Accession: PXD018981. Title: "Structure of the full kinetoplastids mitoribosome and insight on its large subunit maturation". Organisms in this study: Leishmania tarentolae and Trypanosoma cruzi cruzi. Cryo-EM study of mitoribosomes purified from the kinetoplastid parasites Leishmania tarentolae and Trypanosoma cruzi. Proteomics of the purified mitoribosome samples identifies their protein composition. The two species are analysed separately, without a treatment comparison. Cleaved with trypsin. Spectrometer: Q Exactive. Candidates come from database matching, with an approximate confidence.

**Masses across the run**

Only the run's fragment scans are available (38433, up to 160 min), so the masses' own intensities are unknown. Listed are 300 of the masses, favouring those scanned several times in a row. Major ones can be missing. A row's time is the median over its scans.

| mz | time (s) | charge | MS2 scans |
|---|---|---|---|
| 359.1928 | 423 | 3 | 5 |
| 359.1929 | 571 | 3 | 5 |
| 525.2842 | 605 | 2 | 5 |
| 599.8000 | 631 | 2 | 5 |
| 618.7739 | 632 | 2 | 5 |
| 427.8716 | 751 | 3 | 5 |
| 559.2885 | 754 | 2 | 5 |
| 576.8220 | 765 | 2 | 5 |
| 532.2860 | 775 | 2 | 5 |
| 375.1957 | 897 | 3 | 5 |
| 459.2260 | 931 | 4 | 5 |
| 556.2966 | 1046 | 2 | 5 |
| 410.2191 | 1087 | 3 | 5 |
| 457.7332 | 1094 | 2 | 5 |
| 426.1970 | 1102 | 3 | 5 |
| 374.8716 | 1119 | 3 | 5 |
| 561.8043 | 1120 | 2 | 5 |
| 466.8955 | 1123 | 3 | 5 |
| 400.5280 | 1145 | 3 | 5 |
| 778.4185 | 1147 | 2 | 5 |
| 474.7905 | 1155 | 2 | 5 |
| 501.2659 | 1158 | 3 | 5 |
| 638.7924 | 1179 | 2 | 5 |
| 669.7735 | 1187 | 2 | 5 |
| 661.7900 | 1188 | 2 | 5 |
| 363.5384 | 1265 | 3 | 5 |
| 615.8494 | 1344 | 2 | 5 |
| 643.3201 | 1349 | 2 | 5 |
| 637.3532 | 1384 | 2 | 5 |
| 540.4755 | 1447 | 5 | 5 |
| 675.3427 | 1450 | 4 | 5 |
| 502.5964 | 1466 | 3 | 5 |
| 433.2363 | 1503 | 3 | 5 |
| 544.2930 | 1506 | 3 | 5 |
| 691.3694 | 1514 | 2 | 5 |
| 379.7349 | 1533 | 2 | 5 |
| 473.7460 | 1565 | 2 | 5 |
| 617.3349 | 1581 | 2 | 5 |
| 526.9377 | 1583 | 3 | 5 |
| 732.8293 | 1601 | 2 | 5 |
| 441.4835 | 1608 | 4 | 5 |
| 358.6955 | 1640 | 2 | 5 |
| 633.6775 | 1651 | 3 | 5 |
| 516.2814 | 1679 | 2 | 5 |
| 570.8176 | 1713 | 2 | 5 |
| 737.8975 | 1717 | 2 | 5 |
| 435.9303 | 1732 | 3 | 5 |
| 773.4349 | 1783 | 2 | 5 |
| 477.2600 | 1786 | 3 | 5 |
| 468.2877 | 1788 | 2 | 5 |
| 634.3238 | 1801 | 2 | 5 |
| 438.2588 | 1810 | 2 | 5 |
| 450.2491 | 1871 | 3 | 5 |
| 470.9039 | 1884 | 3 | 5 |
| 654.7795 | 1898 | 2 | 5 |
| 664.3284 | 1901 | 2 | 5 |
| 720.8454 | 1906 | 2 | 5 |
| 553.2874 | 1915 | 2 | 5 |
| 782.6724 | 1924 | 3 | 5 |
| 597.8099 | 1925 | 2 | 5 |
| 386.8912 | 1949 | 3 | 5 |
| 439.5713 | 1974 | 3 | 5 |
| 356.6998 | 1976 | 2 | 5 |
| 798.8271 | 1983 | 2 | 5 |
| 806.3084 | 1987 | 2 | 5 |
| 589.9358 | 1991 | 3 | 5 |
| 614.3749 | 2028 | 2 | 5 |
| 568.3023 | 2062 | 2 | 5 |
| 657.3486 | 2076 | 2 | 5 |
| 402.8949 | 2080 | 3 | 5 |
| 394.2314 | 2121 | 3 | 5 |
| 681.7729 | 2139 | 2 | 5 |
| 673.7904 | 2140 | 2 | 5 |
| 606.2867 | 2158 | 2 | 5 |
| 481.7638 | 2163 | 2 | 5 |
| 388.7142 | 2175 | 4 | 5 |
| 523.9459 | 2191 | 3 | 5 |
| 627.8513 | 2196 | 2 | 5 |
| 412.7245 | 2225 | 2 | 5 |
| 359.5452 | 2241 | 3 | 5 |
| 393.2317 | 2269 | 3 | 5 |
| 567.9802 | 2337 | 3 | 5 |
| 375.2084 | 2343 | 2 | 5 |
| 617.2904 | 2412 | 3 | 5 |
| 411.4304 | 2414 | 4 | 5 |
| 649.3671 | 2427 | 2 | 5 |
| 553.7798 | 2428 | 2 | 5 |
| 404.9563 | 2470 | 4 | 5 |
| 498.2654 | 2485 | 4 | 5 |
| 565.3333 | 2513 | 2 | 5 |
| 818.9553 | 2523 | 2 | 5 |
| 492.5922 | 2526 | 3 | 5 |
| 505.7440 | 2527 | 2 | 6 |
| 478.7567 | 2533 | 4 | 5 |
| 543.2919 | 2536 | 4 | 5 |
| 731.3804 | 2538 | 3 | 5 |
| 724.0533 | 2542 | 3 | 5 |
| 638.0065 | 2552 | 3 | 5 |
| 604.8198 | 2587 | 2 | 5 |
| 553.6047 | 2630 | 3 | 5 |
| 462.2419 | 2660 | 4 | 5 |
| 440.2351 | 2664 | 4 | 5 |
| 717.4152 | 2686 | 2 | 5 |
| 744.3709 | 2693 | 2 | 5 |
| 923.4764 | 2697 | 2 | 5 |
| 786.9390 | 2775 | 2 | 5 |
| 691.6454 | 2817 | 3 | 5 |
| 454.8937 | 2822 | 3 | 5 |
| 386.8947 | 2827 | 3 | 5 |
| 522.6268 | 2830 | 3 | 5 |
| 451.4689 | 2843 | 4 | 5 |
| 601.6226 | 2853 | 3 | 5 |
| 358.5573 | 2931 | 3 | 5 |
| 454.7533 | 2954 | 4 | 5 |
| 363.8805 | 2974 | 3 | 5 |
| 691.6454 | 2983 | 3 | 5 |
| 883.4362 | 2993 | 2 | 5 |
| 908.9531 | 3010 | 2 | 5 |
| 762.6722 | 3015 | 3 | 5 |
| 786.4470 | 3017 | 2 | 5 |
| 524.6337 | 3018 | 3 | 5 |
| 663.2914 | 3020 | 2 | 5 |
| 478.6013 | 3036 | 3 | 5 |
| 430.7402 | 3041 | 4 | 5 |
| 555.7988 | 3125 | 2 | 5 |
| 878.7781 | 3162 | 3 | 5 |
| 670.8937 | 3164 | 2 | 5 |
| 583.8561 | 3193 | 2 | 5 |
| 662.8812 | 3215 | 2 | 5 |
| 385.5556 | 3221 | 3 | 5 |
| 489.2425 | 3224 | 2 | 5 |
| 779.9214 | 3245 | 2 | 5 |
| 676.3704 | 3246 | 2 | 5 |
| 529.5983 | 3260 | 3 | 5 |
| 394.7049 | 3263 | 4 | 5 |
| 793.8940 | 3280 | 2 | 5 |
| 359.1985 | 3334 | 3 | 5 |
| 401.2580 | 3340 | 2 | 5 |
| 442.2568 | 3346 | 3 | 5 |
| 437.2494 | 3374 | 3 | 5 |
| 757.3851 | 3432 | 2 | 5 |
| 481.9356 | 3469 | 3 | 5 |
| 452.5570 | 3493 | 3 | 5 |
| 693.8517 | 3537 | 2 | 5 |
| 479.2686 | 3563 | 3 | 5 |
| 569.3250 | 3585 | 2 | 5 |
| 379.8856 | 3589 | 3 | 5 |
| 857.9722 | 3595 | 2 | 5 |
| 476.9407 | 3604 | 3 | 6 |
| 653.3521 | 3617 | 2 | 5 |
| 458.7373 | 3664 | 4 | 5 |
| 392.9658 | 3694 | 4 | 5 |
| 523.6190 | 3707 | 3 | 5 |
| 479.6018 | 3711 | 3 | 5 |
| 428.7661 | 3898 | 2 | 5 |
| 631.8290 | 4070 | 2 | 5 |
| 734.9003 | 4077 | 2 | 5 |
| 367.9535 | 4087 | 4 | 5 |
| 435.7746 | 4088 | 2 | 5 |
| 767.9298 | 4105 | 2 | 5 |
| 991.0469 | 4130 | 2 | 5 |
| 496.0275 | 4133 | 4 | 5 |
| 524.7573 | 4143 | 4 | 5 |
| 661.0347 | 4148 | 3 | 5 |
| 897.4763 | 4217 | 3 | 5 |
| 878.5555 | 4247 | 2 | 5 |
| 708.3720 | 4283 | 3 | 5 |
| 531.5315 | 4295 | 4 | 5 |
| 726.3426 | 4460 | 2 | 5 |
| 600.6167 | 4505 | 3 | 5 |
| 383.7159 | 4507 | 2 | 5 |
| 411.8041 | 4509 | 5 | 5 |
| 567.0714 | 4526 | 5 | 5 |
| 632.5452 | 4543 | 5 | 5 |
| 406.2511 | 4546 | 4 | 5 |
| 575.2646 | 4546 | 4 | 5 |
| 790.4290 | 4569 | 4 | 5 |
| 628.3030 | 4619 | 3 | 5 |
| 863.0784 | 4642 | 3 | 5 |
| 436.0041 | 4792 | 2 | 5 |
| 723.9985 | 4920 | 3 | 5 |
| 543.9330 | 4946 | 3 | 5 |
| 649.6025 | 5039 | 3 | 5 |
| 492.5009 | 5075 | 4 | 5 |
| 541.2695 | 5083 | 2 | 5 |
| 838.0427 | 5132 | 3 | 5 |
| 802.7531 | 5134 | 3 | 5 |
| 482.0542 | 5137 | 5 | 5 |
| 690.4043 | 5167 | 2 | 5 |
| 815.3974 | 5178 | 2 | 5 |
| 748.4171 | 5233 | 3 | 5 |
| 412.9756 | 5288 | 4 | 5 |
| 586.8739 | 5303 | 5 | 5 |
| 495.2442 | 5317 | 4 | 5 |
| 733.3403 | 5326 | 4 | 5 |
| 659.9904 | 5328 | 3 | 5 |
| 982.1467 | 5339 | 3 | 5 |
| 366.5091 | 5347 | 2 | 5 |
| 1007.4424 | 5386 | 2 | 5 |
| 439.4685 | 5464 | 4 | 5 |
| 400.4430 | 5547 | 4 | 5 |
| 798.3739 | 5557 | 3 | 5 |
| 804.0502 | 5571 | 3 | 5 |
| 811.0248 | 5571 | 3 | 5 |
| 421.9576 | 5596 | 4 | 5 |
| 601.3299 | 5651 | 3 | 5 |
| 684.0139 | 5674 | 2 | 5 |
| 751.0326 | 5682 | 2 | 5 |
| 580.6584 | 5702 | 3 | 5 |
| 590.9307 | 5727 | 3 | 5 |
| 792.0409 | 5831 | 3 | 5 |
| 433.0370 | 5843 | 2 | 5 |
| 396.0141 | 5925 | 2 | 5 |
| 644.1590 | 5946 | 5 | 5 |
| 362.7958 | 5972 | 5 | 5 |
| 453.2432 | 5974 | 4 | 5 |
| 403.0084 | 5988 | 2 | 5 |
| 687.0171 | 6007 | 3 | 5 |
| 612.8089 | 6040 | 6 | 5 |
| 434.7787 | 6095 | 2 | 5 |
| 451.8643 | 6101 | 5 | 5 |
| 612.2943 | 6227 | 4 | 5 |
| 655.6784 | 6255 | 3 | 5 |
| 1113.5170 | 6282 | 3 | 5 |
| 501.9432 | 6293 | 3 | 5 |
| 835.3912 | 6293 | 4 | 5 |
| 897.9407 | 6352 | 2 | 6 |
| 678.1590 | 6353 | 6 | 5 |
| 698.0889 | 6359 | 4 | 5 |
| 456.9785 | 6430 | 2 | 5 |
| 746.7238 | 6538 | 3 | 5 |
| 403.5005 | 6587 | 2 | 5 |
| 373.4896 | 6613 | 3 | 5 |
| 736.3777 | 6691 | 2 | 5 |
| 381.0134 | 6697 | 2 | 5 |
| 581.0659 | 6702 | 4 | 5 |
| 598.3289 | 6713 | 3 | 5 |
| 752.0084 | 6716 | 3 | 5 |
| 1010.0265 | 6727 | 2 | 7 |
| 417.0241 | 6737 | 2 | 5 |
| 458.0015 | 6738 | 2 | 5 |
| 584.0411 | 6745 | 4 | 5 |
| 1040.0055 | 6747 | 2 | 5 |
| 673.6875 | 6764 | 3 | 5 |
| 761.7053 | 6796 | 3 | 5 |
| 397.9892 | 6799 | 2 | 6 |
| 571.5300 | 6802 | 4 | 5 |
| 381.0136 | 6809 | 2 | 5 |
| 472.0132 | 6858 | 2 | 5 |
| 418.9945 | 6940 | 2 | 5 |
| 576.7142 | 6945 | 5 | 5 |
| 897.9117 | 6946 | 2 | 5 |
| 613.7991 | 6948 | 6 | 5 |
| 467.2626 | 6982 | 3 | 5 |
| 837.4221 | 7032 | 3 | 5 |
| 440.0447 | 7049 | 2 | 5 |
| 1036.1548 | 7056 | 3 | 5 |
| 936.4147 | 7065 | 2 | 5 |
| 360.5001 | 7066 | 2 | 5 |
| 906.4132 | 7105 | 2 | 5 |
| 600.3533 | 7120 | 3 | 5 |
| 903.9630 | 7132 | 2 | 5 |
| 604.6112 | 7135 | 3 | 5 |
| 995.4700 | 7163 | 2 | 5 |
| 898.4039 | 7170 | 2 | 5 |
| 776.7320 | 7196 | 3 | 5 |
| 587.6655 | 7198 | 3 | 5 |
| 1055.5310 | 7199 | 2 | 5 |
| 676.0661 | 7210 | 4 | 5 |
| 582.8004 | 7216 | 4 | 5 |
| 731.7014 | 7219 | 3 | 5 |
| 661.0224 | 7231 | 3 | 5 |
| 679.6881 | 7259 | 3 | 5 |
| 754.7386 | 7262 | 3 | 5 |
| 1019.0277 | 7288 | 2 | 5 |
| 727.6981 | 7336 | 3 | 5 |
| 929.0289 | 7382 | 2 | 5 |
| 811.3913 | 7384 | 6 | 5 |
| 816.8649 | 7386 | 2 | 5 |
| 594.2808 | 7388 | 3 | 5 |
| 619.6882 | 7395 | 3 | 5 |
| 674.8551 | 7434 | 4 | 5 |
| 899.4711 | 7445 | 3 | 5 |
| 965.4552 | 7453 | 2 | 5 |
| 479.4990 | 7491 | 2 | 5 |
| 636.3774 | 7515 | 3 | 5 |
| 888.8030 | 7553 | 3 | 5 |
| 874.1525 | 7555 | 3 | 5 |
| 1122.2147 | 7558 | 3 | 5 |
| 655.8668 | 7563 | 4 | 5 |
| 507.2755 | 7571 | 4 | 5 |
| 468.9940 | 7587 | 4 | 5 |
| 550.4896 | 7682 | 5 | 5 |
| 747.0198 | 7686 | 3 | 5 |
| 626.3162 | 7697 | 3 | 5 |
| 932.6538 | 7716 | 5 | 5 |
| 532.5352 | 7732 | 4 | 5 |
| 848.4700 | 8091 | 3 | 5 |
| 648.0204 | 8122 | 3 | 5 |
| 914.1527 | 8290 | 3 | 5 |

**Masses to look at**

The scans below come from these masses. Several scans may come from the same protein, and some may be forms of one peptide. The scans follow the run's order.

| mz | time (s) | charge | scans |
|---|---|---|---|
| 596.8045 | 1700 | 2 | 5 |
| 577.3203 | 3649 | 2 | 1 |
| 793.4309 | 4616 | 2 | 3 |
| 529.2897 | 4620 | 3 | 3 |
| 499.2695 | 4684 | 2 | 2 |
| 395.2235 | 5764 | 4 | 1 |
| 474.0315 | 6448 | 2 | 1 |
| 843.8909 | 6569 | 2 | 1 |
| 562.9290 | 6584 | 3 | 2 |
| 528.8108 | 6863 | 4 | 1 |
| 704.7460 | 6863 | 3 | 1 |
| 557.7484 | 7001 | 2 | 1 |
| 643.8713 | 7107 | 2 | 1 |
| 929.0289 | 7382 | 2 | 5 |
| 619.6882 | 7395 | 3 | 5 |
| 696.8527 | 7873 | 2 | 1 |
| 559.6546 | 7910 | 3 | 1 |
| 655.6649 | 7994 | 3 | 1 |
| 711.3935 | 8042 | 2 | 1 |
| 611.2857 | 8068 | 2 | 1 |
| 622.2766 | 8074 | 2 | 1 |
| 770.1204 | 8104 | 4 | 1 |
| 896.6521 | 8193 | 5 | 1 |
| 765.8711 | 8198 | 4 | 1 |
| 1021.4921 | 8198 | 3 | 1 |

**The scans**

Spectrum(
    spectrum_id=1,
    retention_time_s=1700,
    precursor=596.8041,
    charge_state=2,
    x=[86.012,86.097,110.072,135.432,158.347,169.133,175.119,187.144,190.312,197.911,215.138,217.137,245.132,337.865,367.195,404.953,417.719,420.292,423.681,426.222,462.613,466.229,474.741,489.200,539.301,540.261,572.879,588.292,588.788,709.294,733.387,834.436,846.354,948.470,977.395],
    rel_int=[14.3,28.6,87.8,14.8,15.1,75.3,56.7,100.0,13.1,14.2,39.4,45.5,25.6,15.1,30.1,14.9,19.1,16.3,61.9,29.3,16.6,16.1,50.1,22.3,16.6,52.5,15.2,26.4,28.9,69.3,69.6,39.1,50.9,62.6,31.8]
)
Hits:
#1 LMNTHGIHNR: 0.99
Protein: Ribosomal protein S8 (LtaPh_1808100, A0A640KDX6, Leishmania tarentolae)
Annotation:
110.072 → immonium H
733.387 → y6
948.470 → y8
175.119 → y1
540.261 → y9^2
474.741 → y8^2
217.137 → a2
834.436 → y7
367.195 → y6^2
426.222 → y3
588.788 → prec-NH3^2 13C
86.097 → immonium L/I
588.292 → prec-NH3^2
245.132 → b2
417.719 → y7^2
539.301 → y4
466.229 → y8-NH3^2

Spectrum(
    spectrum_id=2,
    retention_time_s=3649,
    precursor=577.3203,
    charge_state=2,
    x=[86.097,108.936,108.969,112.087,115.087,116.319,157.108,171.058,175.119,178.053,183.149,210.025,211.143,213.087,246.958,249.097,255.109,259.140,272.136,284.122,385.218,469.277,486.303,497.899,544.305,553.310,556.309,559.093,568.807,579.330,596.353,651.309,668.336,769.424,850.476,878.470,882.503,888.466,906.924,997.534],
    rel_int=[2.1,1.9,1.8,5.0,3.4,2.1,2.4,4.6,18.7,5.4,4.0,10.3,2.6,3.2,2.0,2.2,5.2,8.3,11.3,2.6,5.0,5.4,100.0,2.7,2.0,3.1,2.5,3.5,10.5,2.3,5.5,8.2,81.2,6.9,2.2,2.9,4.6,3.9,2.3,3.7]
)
Hits:
#1 RDLPADPITR: 0.99
Protein: Ribosomal protein S8 (LtaPh_1808100, A0A640KDX6, Leishmania tarentolae)
Annotation:
486.303 → y4
668.336 → b6
175.119 → y1
272.136 → b2
568.807 → prec-NH3^2
259.140 → y2-NH3
651.309 → b6-NH3
769.424 → y7
469.277 → y4-NH3
255.109 → b2-NH3
112.087 → immonium R-NH3
385.218 → b3
882.503 → y8
183.149 → internal LP-CO
997.534 → y9
213.087 → internal DP
553.310 → b5
878.470 → b8
211.143 → internal LP
284.122 → internal PAD
157.108 → y1-H2O
850.476 → a8
86.097 → immonium L/I

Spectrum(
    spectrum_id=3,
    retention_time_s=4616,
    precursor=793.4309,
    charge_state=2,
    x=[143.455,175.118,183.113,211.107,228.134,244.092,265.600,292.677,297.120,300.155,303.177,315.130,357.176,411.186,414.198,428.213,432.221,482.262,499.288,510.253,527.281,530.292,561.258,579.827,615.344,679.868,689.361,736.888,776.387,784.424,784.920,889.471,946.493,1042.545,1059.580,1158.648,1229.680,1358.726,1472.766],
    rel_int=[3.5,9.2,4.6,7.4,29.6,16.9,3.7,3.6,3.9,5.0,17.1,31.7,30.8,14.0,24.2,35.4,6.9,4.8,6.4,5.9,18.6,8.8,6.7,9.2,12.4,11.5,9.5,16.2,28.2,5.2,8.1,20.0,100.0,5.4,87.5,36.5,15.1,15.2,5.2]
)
Hits:
#1 INEAVLGLSKEEQR: 0.99
Protein: Uncharacterized protein (C3747_28g9, A0A2V2X531, Trypanosoma cruzi)
Annotation:
946.493 → y8
1059.580 → y9
1158.648 → y10
428.213 → b4
315.130 → internal NEA
357.176 → b3
228.134 → b2
776.387 → y6
414.198 → internal NEAV
889.471 → y7
527.281 → b5
303.177 → y2
244.092 → internal NE
736.888 → y13^2
1358.726 → y12
1229.680 → y11
411.186 → b4-NH3
615.344 → y11^2
679.868 → y12^2
689.361 → y5
579.827 → y10^2
175.118 → y1
530.292 → y9^2
784.920 → prec-NH3^2
211.107 → b2-NH3
432.221 → y3
561.258 → y4
499.288 → a5
510.253 → b5-NH3
1042.545 → y9-NH3
1472.766 → y13
784.424 → prec-H2O^2
300.155 → internal EAV
297.120 → internal NEA-H2O

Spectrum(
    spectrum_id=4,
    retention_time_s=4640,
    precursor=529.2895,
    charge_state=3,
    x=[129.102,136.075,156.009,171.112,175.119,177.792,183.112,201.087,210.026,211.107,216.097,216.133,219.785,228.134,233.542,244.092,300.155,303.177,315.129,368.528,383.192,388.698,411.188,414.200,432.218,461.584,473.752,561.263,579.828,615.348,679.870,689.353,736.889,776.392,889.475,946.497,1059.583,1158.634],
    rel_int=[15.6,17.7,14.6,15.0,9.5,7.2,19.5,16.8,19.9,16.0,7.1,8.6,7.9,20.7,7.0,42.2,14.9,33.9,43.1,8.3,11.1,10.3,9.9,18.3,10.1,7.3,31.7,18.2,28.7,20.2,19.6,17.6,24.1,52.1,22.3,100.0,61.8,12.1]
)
Same neutral mass as scan 3, in a different charge state and at about the same time. Shared peaks include that scan's y6, y7, y8, y9, y10^2, y11^2, y12^2 and y13^2.
Hits:
#1 INEAVLGLSKEEQR: 0.99
Protein: Uncharacterized protein (C3747_28g9, A0A2V2X531, Trypanosoma cruzi)
Annotation:
946.497 → y8
1059.583 → y9
776.392 → y6
315.129 → internal NEA
244.092 → internal NE
303.177 → y2
473.752 → y8^2
579.828 → y10^2
736.889 → y13^2
889.475 → y7
228.134 → b2
615.348 → y11^2
679.870 → y12^2
414.200 → internal NEAV
561.263 → y4
689.353 → y5
201.087 → internal EA
211.107 → b2-NH3
171.112 → internal AV
300.155 → internal EAV
388.698 → y6^2
432.218 → y3
411.188 → b4-NH3
175.119 → y1
216.133 → internal SK
216.097 → internal NE-CO

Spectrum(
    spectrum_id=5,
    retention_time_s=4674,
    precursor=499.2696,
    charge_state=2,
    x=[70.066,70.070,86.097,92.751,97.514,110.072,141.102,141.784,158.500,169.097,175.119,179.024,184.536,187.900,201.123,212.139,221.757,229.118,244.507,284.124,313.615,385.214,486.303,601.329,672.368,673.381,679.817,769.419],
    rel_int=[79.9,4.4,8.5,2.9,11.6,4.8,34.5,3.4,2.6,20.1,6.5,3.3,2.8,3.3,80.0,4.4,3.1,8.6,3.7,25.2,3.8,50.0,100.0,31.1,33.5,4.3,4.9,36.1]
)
Relative to scan 2, this peptide measures about 156.10 Da lighter. The peaks in common include scan 2's y1, y4 and y7. Moved by the same mass: that scan's b3 to 229.118 (b2 here).
Hits:
#1 DLPADPITR: 0.99
Protein: Ribosomal protein S8 (LtaPh_1808100, A0A640KDX6, Leishmania tarentolae)
Annotation:
486.303 → y4
201.123 → a2
70.066 → immonium P
385.214 → y7^2
769.419 → y7
141.102 → internal PA-CO
672.368 → y6
601.329 → y5
284.124 → internal PAD
169.097 → internal PA
229.118 → b2
86.097 → immonium L/I
175.119 → y1

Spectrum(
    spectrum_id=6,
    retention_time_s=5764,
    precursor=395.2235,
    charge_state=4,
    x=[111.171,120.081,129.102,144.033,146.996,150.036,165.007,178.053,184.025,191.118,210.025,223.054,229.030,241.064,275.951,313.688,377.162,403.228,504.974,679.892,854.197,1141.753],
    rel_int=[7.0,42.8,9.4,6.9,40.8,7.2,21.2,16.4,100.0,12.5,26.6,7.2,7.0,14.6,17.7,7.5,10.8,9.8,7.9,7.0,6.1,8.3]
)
Hits: unassigned

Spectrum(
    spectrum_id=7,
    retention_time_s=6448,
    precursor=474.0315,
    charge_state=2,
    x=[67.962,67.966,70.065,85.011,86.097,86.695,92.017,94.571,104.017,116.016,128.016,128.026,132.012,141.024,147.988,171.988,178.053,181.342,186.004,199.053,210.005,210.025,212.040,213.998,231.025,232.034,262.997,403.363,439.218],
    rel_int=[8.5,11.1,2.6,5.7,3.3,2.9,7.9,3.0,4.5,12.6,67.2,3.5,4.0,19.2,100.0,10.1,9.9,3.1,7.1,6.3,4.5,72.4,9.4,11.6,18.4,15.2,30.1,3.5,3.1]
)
Hits: no peptide assigned

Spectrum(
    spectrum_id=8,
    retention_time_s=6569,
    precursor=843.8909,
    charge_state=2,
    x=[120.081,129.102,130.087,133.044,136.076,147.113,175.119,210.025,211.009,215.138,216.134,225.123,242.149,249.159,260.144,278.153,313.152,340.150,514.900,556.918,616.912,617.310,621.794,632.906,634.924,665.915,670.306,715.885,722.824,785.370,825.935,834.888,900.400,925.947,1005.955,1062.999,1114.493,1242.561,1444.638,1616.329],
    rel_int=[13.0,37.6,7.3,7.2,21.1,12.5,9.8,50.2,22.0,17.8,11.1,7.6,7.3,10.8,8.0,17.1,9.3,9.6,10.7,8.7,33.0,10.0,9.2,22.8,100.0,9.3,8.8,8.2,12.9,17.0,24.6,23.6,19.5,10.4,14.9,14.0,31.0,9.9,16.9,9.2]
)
Hits:
#1 ELDSKDVDFC[+57.0215]SLMK: 0.99
Protein: Uncharacterized protein (C3747_28g9, A0A2V2X531, Trypanosoma cruzi)
Annotation:
129.102 → y1-H2O
1114.493 → y9
834.888 → prec-H2O^2
900.400 → y7
215.138 → a2
278.153 → y2
785.370 → y6
1444.638 → y12
120.081 → immonium F
722.824 → y12^2
147.113 → y1
340.150 → b3-H2O
621.794 → y10^2
670.306 → b6-H2O
260.144 → y2-H2O
225.123 → b2-H2O
130.087 → y1-NH3
133.044 → immonium C(cam)

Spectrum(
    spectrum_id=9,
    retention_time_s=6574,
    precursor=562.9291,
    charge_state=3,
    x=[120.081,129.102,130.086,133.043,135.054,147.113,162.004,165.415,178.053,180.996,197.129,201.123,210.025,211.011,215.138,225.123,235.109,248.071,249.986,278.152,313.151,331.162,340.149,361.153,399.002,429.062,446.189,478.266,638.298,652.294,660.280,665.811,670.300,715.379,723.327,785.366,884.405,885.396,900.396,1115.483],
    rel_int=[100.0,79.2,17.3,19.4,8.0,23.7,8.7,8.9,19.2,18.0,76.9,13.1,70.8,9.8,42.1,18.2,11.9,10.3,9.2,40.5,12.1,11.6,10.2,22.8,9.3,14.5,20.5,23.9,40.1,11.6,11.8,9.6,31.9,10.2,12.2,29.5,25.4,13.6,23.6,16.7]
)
Same neutral mass as scan 8, in a different charge state and at about the same time. Shared peaks include that scan's y1, y2, y6 and y7.
Hits:
#1 ELDSKDVDFC[+57.0215]SLMK: 0.90
Protein: Uncharacterized protein (C3747_28g9, A0A2V2X531, Trypanosoma cruzi)
Annotation:
120.081 → immonium F
129.102 → y1-H2O
215.138 → a2
278.152 → y2
638.298 → y5
670.300 → b6-H2O
785.366 → y6
884.405 → b8-H2O
478.266 → y4
147.113 → y1
900.396 → y7
361.153 → internal C[+57.0215]SL
446.189 → internal DSKD
133.043 → immonium C(cam)
225.123 → b2-H2O
130.086 → y1-NH3
201.123 → internal SL
313.151 → internal DSK-H2O
331.162 → internal DSK
248.071 → internal C[+57.0215]S
340.149 → b3-H2O

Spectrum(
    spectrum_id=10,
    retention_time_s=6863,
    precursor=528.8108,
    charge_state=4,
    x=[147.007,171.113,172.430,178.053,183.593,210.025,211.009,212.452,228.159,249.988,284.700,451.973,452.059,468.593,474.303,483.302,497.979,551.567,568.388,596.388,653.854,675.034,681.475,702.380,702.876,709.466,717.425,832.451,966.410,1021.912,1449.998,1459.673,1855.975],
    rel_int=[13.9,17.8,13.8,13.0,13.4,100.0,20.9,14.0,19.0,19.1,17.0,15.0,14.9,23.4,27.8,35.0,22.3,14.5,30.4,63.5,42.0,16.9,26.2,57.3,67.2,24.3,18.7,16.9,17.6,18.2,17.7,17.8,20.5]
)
Hits:
#1 VRNLLLPPTYLDKDSIVR: 0.90
Protein: Uncharacterized protein (C3747_28g9, A0A2V2X531, Trypanosoma cruzi)
Annotation:
702.876 → y12^2 13C
596.388 → b5
702.380 → y12^2
653.854 → y11^2
483.302 → b4
568.388 → a5
474.303 → y4
681.475 → a6
709.466 → b6
468.593 → y12^3
717.425 → y6
832.451 → y7

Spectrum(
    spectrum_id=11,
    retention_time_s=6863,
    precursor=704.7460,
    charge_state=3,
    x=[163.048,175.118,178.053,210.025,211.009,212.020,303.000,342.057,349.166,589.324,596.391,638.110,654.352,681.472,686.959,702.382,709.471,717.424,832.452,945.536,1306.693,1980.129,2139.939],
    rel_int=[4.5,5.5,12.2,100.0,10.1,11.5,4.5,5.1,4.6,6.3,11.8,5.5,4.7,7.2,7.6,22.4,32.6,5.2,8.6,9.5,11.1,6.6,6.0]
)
The same neutral mass as scan 10, at another charge and at about the same time. Shared peaks include that scan's b5, b6, y6, y7 and y12^2.
Hits:
#1 VRNLLLPPTYLDKDSIVR: 0.90
Protein: Uncharacterized protein (C3747_28g9, A0A2V2X531, Trypanosoma cruzi)
Annotation:
709.471 → b6
702.382 → y12^2
596.391 → b5
1306.693 → y11
945.536 → y8
832.452 → y7
681.472 → a6
589.324 → y5
175.118 → y1
717.424 → y6

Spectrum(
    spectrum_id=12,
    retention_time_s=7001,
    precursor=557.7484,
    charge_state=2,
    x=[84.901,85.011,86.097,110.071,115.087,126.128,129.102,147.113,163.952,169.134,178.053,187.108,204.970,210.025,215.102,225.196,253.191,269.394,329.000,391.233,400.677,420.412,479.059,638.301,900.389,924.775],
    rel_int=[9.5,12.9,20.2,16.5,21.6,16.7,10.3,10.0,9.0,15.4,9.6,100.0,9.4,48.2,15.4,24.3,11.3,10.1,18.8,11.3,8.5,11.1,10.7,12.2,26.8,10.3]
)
Compared with scan 9, the neutral mass is about 572.28 Da lighter. Shared peaks include that scan's y1, y5 and y7.
Hits:
#1 DVDFC[+57.0215]SLMK: 0.98
Protein: Uncharacterized protein (C3747_28g9, A0A2V2X531, Trypanosoma cruzi)
Annotation:
187.108 → a2
900.389 → y7
86.097 → immonium L/I
215.102 → b2
638.301 → y5
391.233 → y3
129.102 → y1-H2O
147.113 → y1

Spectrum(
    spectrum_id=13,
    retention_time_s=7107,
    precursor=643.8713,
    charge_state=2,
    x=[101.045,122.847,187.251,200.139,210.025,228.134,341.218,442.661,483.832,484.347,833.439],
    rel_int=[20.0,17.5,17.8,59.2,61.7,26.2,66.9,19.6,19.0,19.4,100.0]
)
Hits:
#1 NLLLPPTYLDK: 0.90
Protein: Uncharacterized protein (C3747_28g9, A0A2V2X531, Trypanosoma cruzi)
Annotation:
833.439 → y7
341.218 → b3
200.139 → a2
228.134 → b2

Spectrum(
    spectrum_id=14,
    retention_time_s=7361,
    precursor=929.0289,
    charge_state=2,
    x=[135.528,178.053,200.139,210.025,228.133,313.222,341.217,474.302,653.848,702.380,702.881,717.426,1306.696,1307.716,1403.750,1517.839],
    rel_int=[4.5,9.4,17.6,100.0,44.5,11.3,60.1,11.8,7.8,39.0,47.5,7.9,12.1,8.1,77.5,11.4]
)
Relative to scan 10, the neutral mass is about 255.17 Da lighter. The peaks in common include scan 10's y4, y6, y11^2 and y12^2. Moved by the same mass: that scan's b4 to 228.133 (b2 here), b5 to 341.217 (b3 here).
Hits:
#1 NLLLPPTYLDKDSIVR: 0.90
Protein: Uncharacterized protein (C3747_28g9, A0A2V2X531, Trypanosoma cruzi)
Annotation:
1403.750 → y12
341.217 → b3
702.881 → y12^2 13C
228.133 → b2
702.380 → y12^2
200.139 → a2
1306.696 → y11
474.302 → y4
313.222 → a3
717.426 → y6
653.848 → y11^2

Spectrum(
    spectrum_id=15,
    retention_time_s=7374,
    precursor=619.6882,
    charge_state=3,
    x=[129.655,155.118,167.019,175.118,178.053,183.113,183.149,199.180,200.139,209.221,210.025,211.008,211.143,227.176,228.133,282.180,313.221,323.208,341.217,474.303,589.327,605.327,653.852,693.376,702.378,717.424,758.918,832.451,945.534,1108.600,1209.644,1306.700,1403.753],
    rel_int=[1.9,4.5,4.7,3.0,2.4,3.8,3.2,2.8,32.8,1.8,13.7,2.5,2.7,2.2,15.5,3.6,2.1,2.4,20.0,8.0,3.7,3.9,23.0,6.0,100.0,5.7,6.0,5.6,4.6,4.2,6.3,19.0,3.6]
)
The same neutral mass as scan 14, at another charge and at about the same time. Recurring here: that scan's b2, b3, y4, y6, y11, y11^2, y12 and y12^2.
Hits:
#1 NLLLPPTYLDKDSIVR: 0.99
Protein: Uncharacterized protein (C3747_28g9, A0A2V2X531, Trypanosoma cruzi)
Annotation:
702.378 → y12^2
200.139 → a2
653.852 → y11^2
341.217 → b3
1306.700 → y11
228.133 → b2
474.303 → y4
1209.644 → y10
693.376 → y12-H2O^2
758.918 → y13^2
717.424 → y6
832.451 → y7
945.534 → y8
1108.600 → y9
605.327 → y10^2
589.327 → y5
1403.753 → y12
183.149 → internal LP-CO
175.118 → y1
199.180 → internal LL-CO
211.143 → internal LP
323.208 → b3-H2O
227.176 → internal LL
313.221 → a3

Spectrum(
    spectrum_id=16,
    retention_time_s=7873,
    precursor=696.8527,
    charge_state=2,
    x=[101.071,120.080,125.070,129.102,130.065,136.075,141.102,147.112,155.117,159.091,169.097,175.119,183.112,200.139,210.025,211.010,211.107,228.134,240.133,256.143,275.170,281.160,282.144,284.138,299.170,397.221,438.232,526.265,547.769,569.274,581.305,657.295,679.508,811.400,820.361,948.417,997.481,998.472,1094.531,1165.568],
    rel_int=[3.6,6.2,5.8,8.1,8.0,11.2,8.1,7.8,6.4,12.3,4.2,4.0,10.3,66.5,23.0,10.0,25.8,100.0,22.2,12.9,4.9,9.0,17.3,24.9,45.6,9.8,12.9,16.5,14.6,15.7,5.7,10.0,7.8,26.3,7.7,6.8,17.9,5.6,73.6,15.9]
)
Hits:
#1 NLAPWLEMYQK: 0.99
Protein: Uncharacterized protein (C3747_28g9, A0A2V2X531, Trypanosoma cruzi)
Annotation:
228.134 → b2
1094.531 → y8
200.139 → a2
299.170 → b3
811.400 → y6
211.107 → b2-NH3
284.138 → internal PW
997.481 → y7
282.144 → b3-NH3
526.265 → internal PWLE
1165.568 → y9
569.274 → y4
547.769 → y8^2
438.232 → y3
256.143 → internal PW-CO
159.091 → immonium W
136.075 → immonium Y
397.221 → internal PWL
281.160 → b3-H2O
129.102 → y1-H2O
141.102 → internal AP-CO
147.112 → y1
275.170 → y2
169.097 → internal AP
101.071 → immonium Q

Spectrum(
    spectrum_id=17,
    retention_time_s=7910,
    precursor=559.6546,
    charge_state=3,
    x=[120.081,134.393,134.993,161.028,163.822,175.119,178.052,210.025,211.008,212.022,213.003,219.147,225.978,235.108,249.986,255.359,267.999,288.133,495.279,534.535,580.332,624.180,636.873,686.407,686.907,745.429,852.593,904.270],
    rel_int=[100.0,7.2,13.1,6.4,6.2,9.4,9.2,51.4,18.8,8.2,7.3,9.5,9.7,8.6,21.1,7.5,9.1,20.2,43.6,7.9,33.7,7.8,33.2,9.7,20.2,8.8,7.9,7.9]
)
Hits:
#1 ASFVLGIPFSEVRVR: 0.90
Protein: Uncharacterized protein (C3747_28g9, A0A2V2X531, Trypanosoma cruzi)
Annotation:
120.081 → immonium F
495.279 → y8^2
580.332 → y10^2
636.873 → y11^2
288.133 → b3-H2O
686.407 → y12^2
175.119 → y1
745.429 → y6
235.108 → internal SF

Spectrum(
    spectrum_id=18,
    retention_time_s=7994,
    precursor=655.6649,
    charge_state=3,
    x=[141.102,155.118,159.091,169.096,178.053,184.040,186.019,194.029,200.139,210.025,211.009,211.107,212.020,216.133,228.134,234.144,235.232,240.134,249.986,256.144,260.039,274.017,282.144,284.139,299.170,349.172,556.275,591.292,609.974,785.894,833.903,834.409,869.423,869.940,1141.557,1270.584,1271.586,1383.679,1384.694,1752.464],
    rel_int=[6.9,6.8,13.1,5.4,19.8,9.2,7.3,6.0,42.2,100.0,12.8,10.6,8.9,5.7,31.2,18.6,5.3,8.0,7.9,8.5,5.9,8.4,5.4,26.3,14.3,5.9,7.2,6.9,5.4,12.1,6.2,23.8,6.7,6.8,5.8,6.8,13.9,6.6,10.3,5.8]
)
Against scan 16, this peptide measures about 572.28 Da heavier. Shared peaks include scan 16's b2 and b3. Moved by the same mass, divided by the ion's charge: that scan's y4 to 1141.557 (y9 here), y6 to 1383.679 (y11 here), y8^2 to 833.903 (y13^2 here).
Hits:
#1 NLAPWLEMYQKELDSK: 0.99
Protein: Uncharacterized protein (C3747_28g9, A0A2V2X531, Trypanosoma cruzi)
Annotation:
200.139 → a2
228.134 → b2
234.144 → y2
299.170 → b3
159.091 → immonium W
211.107 → b2-NH3
1384.694 → y11 13C
556.275 → y13^3
591.292 → y5
1270.584 → y10
869.423 → y14^2
1383.679 → y11
833.903 → y13^2
349.172 → y3
1141.557 → y9
216.133 → y2-H2O
282.144 → b3-NH3

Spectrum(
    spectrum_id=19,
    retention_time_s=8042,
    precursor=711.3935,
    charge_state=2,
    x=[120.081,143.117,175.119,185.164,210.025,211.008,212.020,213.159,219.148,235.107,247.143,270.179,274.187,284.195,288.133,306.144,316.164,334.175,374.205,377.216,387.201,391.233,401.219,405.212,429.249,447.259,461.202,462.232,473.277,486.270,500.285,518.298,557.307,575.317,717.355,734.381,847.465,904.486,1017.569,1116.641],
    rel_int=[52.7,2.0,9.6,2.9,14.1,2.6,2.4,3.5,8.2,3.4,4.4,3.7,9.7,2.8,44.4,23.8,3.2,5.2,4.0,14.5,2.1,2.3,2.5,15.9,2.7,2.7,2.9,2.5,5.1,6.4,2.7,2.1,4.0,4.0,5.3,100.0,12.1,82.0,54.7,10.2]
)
Hits:
#1 ASFVLGIPFSEVR: 0.99
Protein: Uncharacterized protein (C3747_28g9, A0A2V2X531, Trypanosoma cruzi)
Annotation:
734.381 → y6
904.486 → y8
1017.569 → y9
120.081 → immonium F
288.133 → b3-H2O
306.144 → b3
405.212 → b4
377.216 → a4
847.465 → y7
1116.641 → y10
274.187 → y2
175.119 → y1
219.148 → internal FV-CO
717.355 → y6-NH3
334.175 → internal SFV
247.143 → internal FV
575.317 → b6
557.307 → b6-H2O
270.179 → internal VLG
213.159 → internal VL
235.107 → internal SF
316.164 → internal SFV-H2O
461.202 → internal PFSE
185.164 → internal VL-CO
284.195 → internal LGI
500.285 → b5-H2O
447.259 → internal SFVL
518.298 → b5
387.201 → b4-H2O

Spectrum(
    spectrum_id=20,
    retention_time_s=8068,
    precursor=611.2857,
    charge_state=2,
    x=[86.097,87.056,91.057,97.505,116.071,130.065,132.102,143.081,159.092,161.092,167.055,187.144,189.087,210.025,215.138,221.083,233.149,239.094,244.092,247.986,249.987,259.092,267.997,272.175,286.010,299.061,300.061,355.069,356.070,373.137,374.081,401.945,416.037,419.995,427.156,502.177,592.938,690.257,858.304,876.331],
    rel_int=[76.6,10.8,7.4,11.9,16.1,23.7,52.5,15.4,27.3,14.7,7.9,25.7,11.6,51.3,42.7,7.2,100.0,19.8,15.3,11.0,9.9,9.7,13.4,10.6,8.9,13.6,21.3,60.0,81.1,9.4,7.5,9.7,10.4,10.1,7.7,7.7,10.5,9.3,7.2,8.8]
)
Hits:
#1 STNEEEWLTL: 0.99
Protein: Uncharacterized protein (C3747_28g9, A0A2V2X531, Trypanosoma cruzi)
Annotation:
233.149 → y2
86.097 → immonium L/I
132.102 → y1
215.138 → y2-H2O
159.092 → immonium W
161.092 → a2
189.087 → b2
87.056 → immonium N
373.137 → internal NEE
690.257 → b6
876.331 → b7
502.177 → internal NEEE

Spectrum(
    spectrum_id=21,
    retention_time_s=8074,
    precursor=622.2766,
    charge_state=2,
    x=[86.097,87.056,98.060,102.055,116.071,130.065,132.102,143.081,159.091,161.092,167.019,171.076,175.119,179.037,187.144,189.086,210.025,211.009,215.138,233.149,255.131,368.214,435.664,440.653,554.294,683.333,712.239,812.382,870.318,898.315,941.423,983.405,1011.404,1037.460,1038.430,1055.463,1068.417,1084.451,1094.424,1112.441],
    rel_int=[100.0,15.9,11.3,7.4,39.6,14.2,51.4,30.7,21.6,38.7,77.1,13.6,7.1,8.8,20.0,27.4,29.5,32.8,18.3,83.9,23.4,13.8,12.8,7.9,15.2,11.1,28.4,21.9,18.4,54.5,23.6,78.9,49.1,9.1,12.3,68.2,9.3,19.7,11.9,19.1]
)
Relative to scan 20, the neutral mass is about 21.98 Da heavier. Recurring here: that scan's b2, y1 and y2. Moved by the same mass: that scan's b6 to 712.239, b7 to 898.315.
Hits:
#1 STNEEEWLTL and a sodium ion in place of a proton (+21.982 Da), position not fixed by the fragments: 0.90
Protein: Uncharacterized protein (C3747_28g9, A0A2V2X531, Trypanosoma cruzi)
Annotation:
86.097 → immonium L/I
233.149 → y2
983.405 → a8
1055.463 → y8
898.315 → b7
132.102 → y1
1011.404 → b8
161.092 → a2
712.239 → b6
189.086 → b2
941.423 → y7
812.382 → y6
159.091 → immonium W
1084.451 → a9
1112.441 → b9
870.318 → a7
215.138 → y2-H2O
87.056 → immonium N
171.076 → b2-H2O
1038.430 → y8-NH3
683.333 → y5
1037.460 → y8-H2O
102.055 → immonium E

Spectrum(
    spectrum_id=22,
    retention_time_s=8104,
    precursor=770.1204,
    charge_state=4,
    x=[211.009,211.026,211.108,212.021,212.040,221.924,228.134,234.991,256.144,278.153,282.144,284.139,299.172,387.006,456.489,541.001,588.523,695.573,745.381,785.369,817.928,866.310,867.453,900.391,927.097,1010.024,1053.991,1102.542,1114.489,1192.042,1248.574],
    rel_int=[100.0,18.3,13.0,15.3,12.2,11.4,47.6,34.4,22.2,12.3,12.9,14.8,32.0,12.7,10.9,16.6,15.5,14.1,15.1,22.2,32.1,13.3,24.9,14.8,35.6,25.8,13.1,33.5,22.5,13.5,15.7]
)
Hits:
#1 NLAPWLEM[+15.9949]YQKELDSKDVDFC[+57.0215]SLMK via the M+1 peak: 0.80
#2 NLAPWLEM[+15.9949]YQ[+0.9840]KELDSKDVDFC[+57.0215]SLMK: 0.05
Protein: Uncharacterized protein (C3747_28g9, A0A2V2X531, Trypanosoma cruzi)
Annotation under the best match:
228.134 → b2
299.172 → b3
1114.489 → y9
785.369 → y6
900.391 → y7
211.108 → b2-NH3
282.144 → b3-NH3
278.153 → y2

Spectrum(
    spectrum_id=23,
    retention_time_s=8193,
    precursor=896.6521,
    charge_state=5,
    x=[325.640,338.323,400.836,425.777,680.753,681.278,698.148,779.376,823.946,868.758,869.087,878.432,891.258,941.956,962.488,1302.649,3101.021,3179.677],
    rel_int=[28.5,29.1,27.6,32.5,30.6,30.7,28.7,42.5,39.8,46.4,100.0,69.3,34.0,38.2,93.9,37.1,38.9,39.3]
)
Hits: no peptide assigned

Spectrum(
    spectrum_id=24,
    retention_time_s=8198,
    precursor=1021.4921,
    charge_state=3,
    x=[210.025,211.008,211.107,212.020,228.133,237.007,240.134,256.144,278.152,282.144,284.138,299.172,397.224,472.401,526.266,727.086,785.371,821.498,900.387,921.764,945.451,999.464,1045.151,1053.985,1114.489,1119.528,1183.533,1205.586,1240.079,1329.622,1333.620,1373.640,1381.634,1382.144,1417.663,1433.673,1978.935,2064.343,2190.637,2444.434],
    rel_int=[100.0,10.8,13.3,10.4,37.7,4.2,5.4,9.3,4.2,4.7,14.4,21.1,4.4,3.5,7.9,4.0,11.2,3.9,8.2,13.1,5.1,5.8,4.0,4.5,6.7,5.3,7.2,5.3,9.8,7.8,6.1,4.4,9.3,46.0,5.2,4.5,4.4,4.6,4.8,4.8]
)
Hits:
#1 NLAPWLEMYQKELDSKDVDFC[+57.0215]SLMK via the M+2 peak: 0.85
Protein: Uncharacterized protein (C3747_28g9, A0A2V2X531, Trypanosoma cruzi)
Annotation:
1382.144 → y22^2 13C
228.133 → b2
299.172 → b3
211.107 → b2-NH3
785.371 → y6
1240.079 → y20^2
1381.634 → y22^2
900.387 → y7
526.266 → internal PWLE
1329.622 → y11
1183.533 → y19^2
1114.489 → y9
999.464 → y8
282.144 → b3-NH3
397.224 → internal PWL
278.152 → y2

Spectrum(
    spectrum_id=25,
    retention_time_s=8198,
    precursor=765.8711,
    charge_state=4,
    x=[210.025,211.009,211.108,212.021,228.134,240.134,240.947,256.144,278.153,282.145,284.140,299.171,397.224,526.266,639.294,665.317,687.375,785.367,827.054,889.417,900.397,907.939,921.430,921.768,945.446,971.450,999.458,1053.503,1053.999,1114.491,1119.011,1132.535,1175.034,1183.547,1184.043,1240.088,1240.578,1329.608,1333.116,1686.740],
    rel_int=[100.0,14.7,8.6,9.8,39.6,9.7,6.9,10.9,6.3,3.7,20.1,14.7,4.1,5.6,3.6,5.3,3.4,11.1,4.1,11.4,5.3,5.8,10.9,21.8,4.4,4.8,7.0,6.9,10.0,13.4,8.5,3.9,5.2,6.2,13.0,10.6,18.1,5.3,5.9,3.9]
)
Relative to scan 18, the neutral mass is about 1095.48 Da heavier. The peaks in common include that scan's b2 and b3. Moved by the same mass, divided by the ion's charge: scan 18's y2 to 1329.608 (y11 here), y5 to 1686.740 (y14 here), y13^3 to 921.430 (y22^3 here).
Hits:
#1 NLAPWLEMYQKELDSKDVDFC[+57.0215]SLMK: 0.99
Protein: Uncharacterized protein (C3747_28g9, A0A2V2X531, Trypanosoma cruzi)
Annotation:
228.134 → b2
921.768 → y22^3 13C
284.140 → internal PW
299.171 → b3
1114.491 → y9
1184.043 → y19^2 13C
785.367 → y6
921.430 → y22^3
256.144 → internal PW-CO
1240.088 → y20^2
1053.999 → y17^2 13C
211.108 → b2-NH3
1119.011 → y18^2
999.458 → y8
1053.503 → y17^2
278.153 → y2
1183.547 → y19^2
1333.116 → y21^2
907.939 → y15^2
526.266 → internal PWLE
665.317 → y11^2
900.397 → y7
1329.608 → y11
1175.034 → y19-NH3^2
827.054 → y20^3
397.224 → internal PWL
1686.740 → y14
282.145 → b3-NH3

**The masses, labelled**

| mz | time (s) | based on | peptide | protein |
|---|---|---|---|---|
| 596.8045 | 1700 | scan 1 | LMNTHGIHNR | Ribosomal protein S8 (A0A640KDX6) |
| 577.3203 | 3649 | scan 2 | RDLPADPITR | Ribosomal protein S8 (A0A640KDX6) |
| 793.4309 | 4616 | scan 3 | INEAVLGLSKEEQR | Uncharacterized protein (A0A2V2X531) |
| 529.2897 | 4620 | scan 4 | INEAVLGLSKEEQR | Uncharacterized protein (A0A2V2X531) |
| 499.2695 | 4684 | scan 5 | DLPADPITR | Ribosomal protein S8 (A0A640KDX6) |
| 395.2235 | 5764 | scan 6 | not assigned | - |
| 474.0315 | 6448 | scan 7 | not assigned | - |
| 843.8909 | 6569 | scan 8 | ELDSKDVDFC[+57.0215]SLMK | Uncharacterized protein (A0A2V2X531) |
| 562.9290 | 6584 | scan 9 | ELDSKDVDFC[+57.0215]SLMK | Uncharacterized protein (A0A2V2X531) |
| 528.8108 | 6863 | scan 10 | VRNLLLPPTYLDKDSIVR | Uncharacterized protein (A0A2V2X531) |
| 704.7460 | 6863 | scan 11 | VRNLLLPPTYLDKDSIVR | Uncharacterized protein (A0A2V2X531) |
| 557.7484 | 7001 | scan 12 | DVDFC[+57.0215]SLMK | Uncharacterized protein (A0A2V2X531) |
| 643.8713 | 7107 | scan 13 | NLLLPPTYLDK | Uncharacterized protein (A0A2V2X531) |
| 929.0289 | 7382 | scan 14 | NLLLPPTYLDKDSIVR | Uncharacterized protein (A0A2V2X531) |
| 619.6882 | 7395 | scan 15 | NLLLPPTYLDKDSIVR | Uncharacterized protein (A0A2V2X531) |
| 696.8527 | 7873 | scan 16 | NLAPWLEMYQK | Uncharacterized protein (A0A2V2X531) |
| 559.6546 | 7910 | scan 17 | ASFVLGIPFSEVRVR | Uncharacterized protein (A0A2V2X531) |
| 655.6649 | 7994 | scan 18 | NLAPWLEMYQKELDSK | Uncharacterized protein (A0A2V2X531) |
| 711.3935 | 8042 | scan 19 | ASFVLGIPFSEVR | Uncharacterized protein (A0A2V2X531) |
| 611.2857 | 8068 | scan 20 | STNEEEWLTL | Uncharacterized protein (A0A2V2X531) |
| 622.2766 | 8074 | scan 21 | STNEEEWLTL with a sodium ion in place of a proton (+21.982 Da) (unlocalised) | Uncharacterized protein (A0A2V2X531) |
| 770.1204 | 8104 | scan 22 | NLAPWLEM[+15.9949]YQKELDSKDVDFC[+57.0215]SLMK via the M+1 peak (uncertain) | Uncharacterized protein (A0A2V2X531) |
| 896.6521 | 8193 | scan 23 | not assigned | - |
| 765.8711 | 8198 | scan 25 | NLAPWLEMYQKELDSKDVDFC[+57.0215]SLMK | Uncharacterized protein (A0A2V2X531) |
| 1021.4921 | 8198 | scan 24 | NLAPWLEMYQKELDSKDVDFC[+57.0215]SLMK via the M+2 peak | Uncharacterized protein (A0A2V2X531) |

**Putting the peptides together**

- Scans 1, 2 and 5: 3 peptides of Ribosomal protein S8 (LtaPh_1808100, A0A640KDX6, Leishmania tarentolae). These scans cover residues 121-130 and 263-272 of its 305 residues.
- Scans 3, 4, 8, 9, 10, 11, 12, 13, 14, 15, 16, 17, 18, 19, 20, 21, 22, 24 and 25: 12 peptides of Uncharacterized protein (C3747_28g9, A0A2V2X531, Trypanosoma cruzi). These scans cover residues 331-410 of its 410 residues.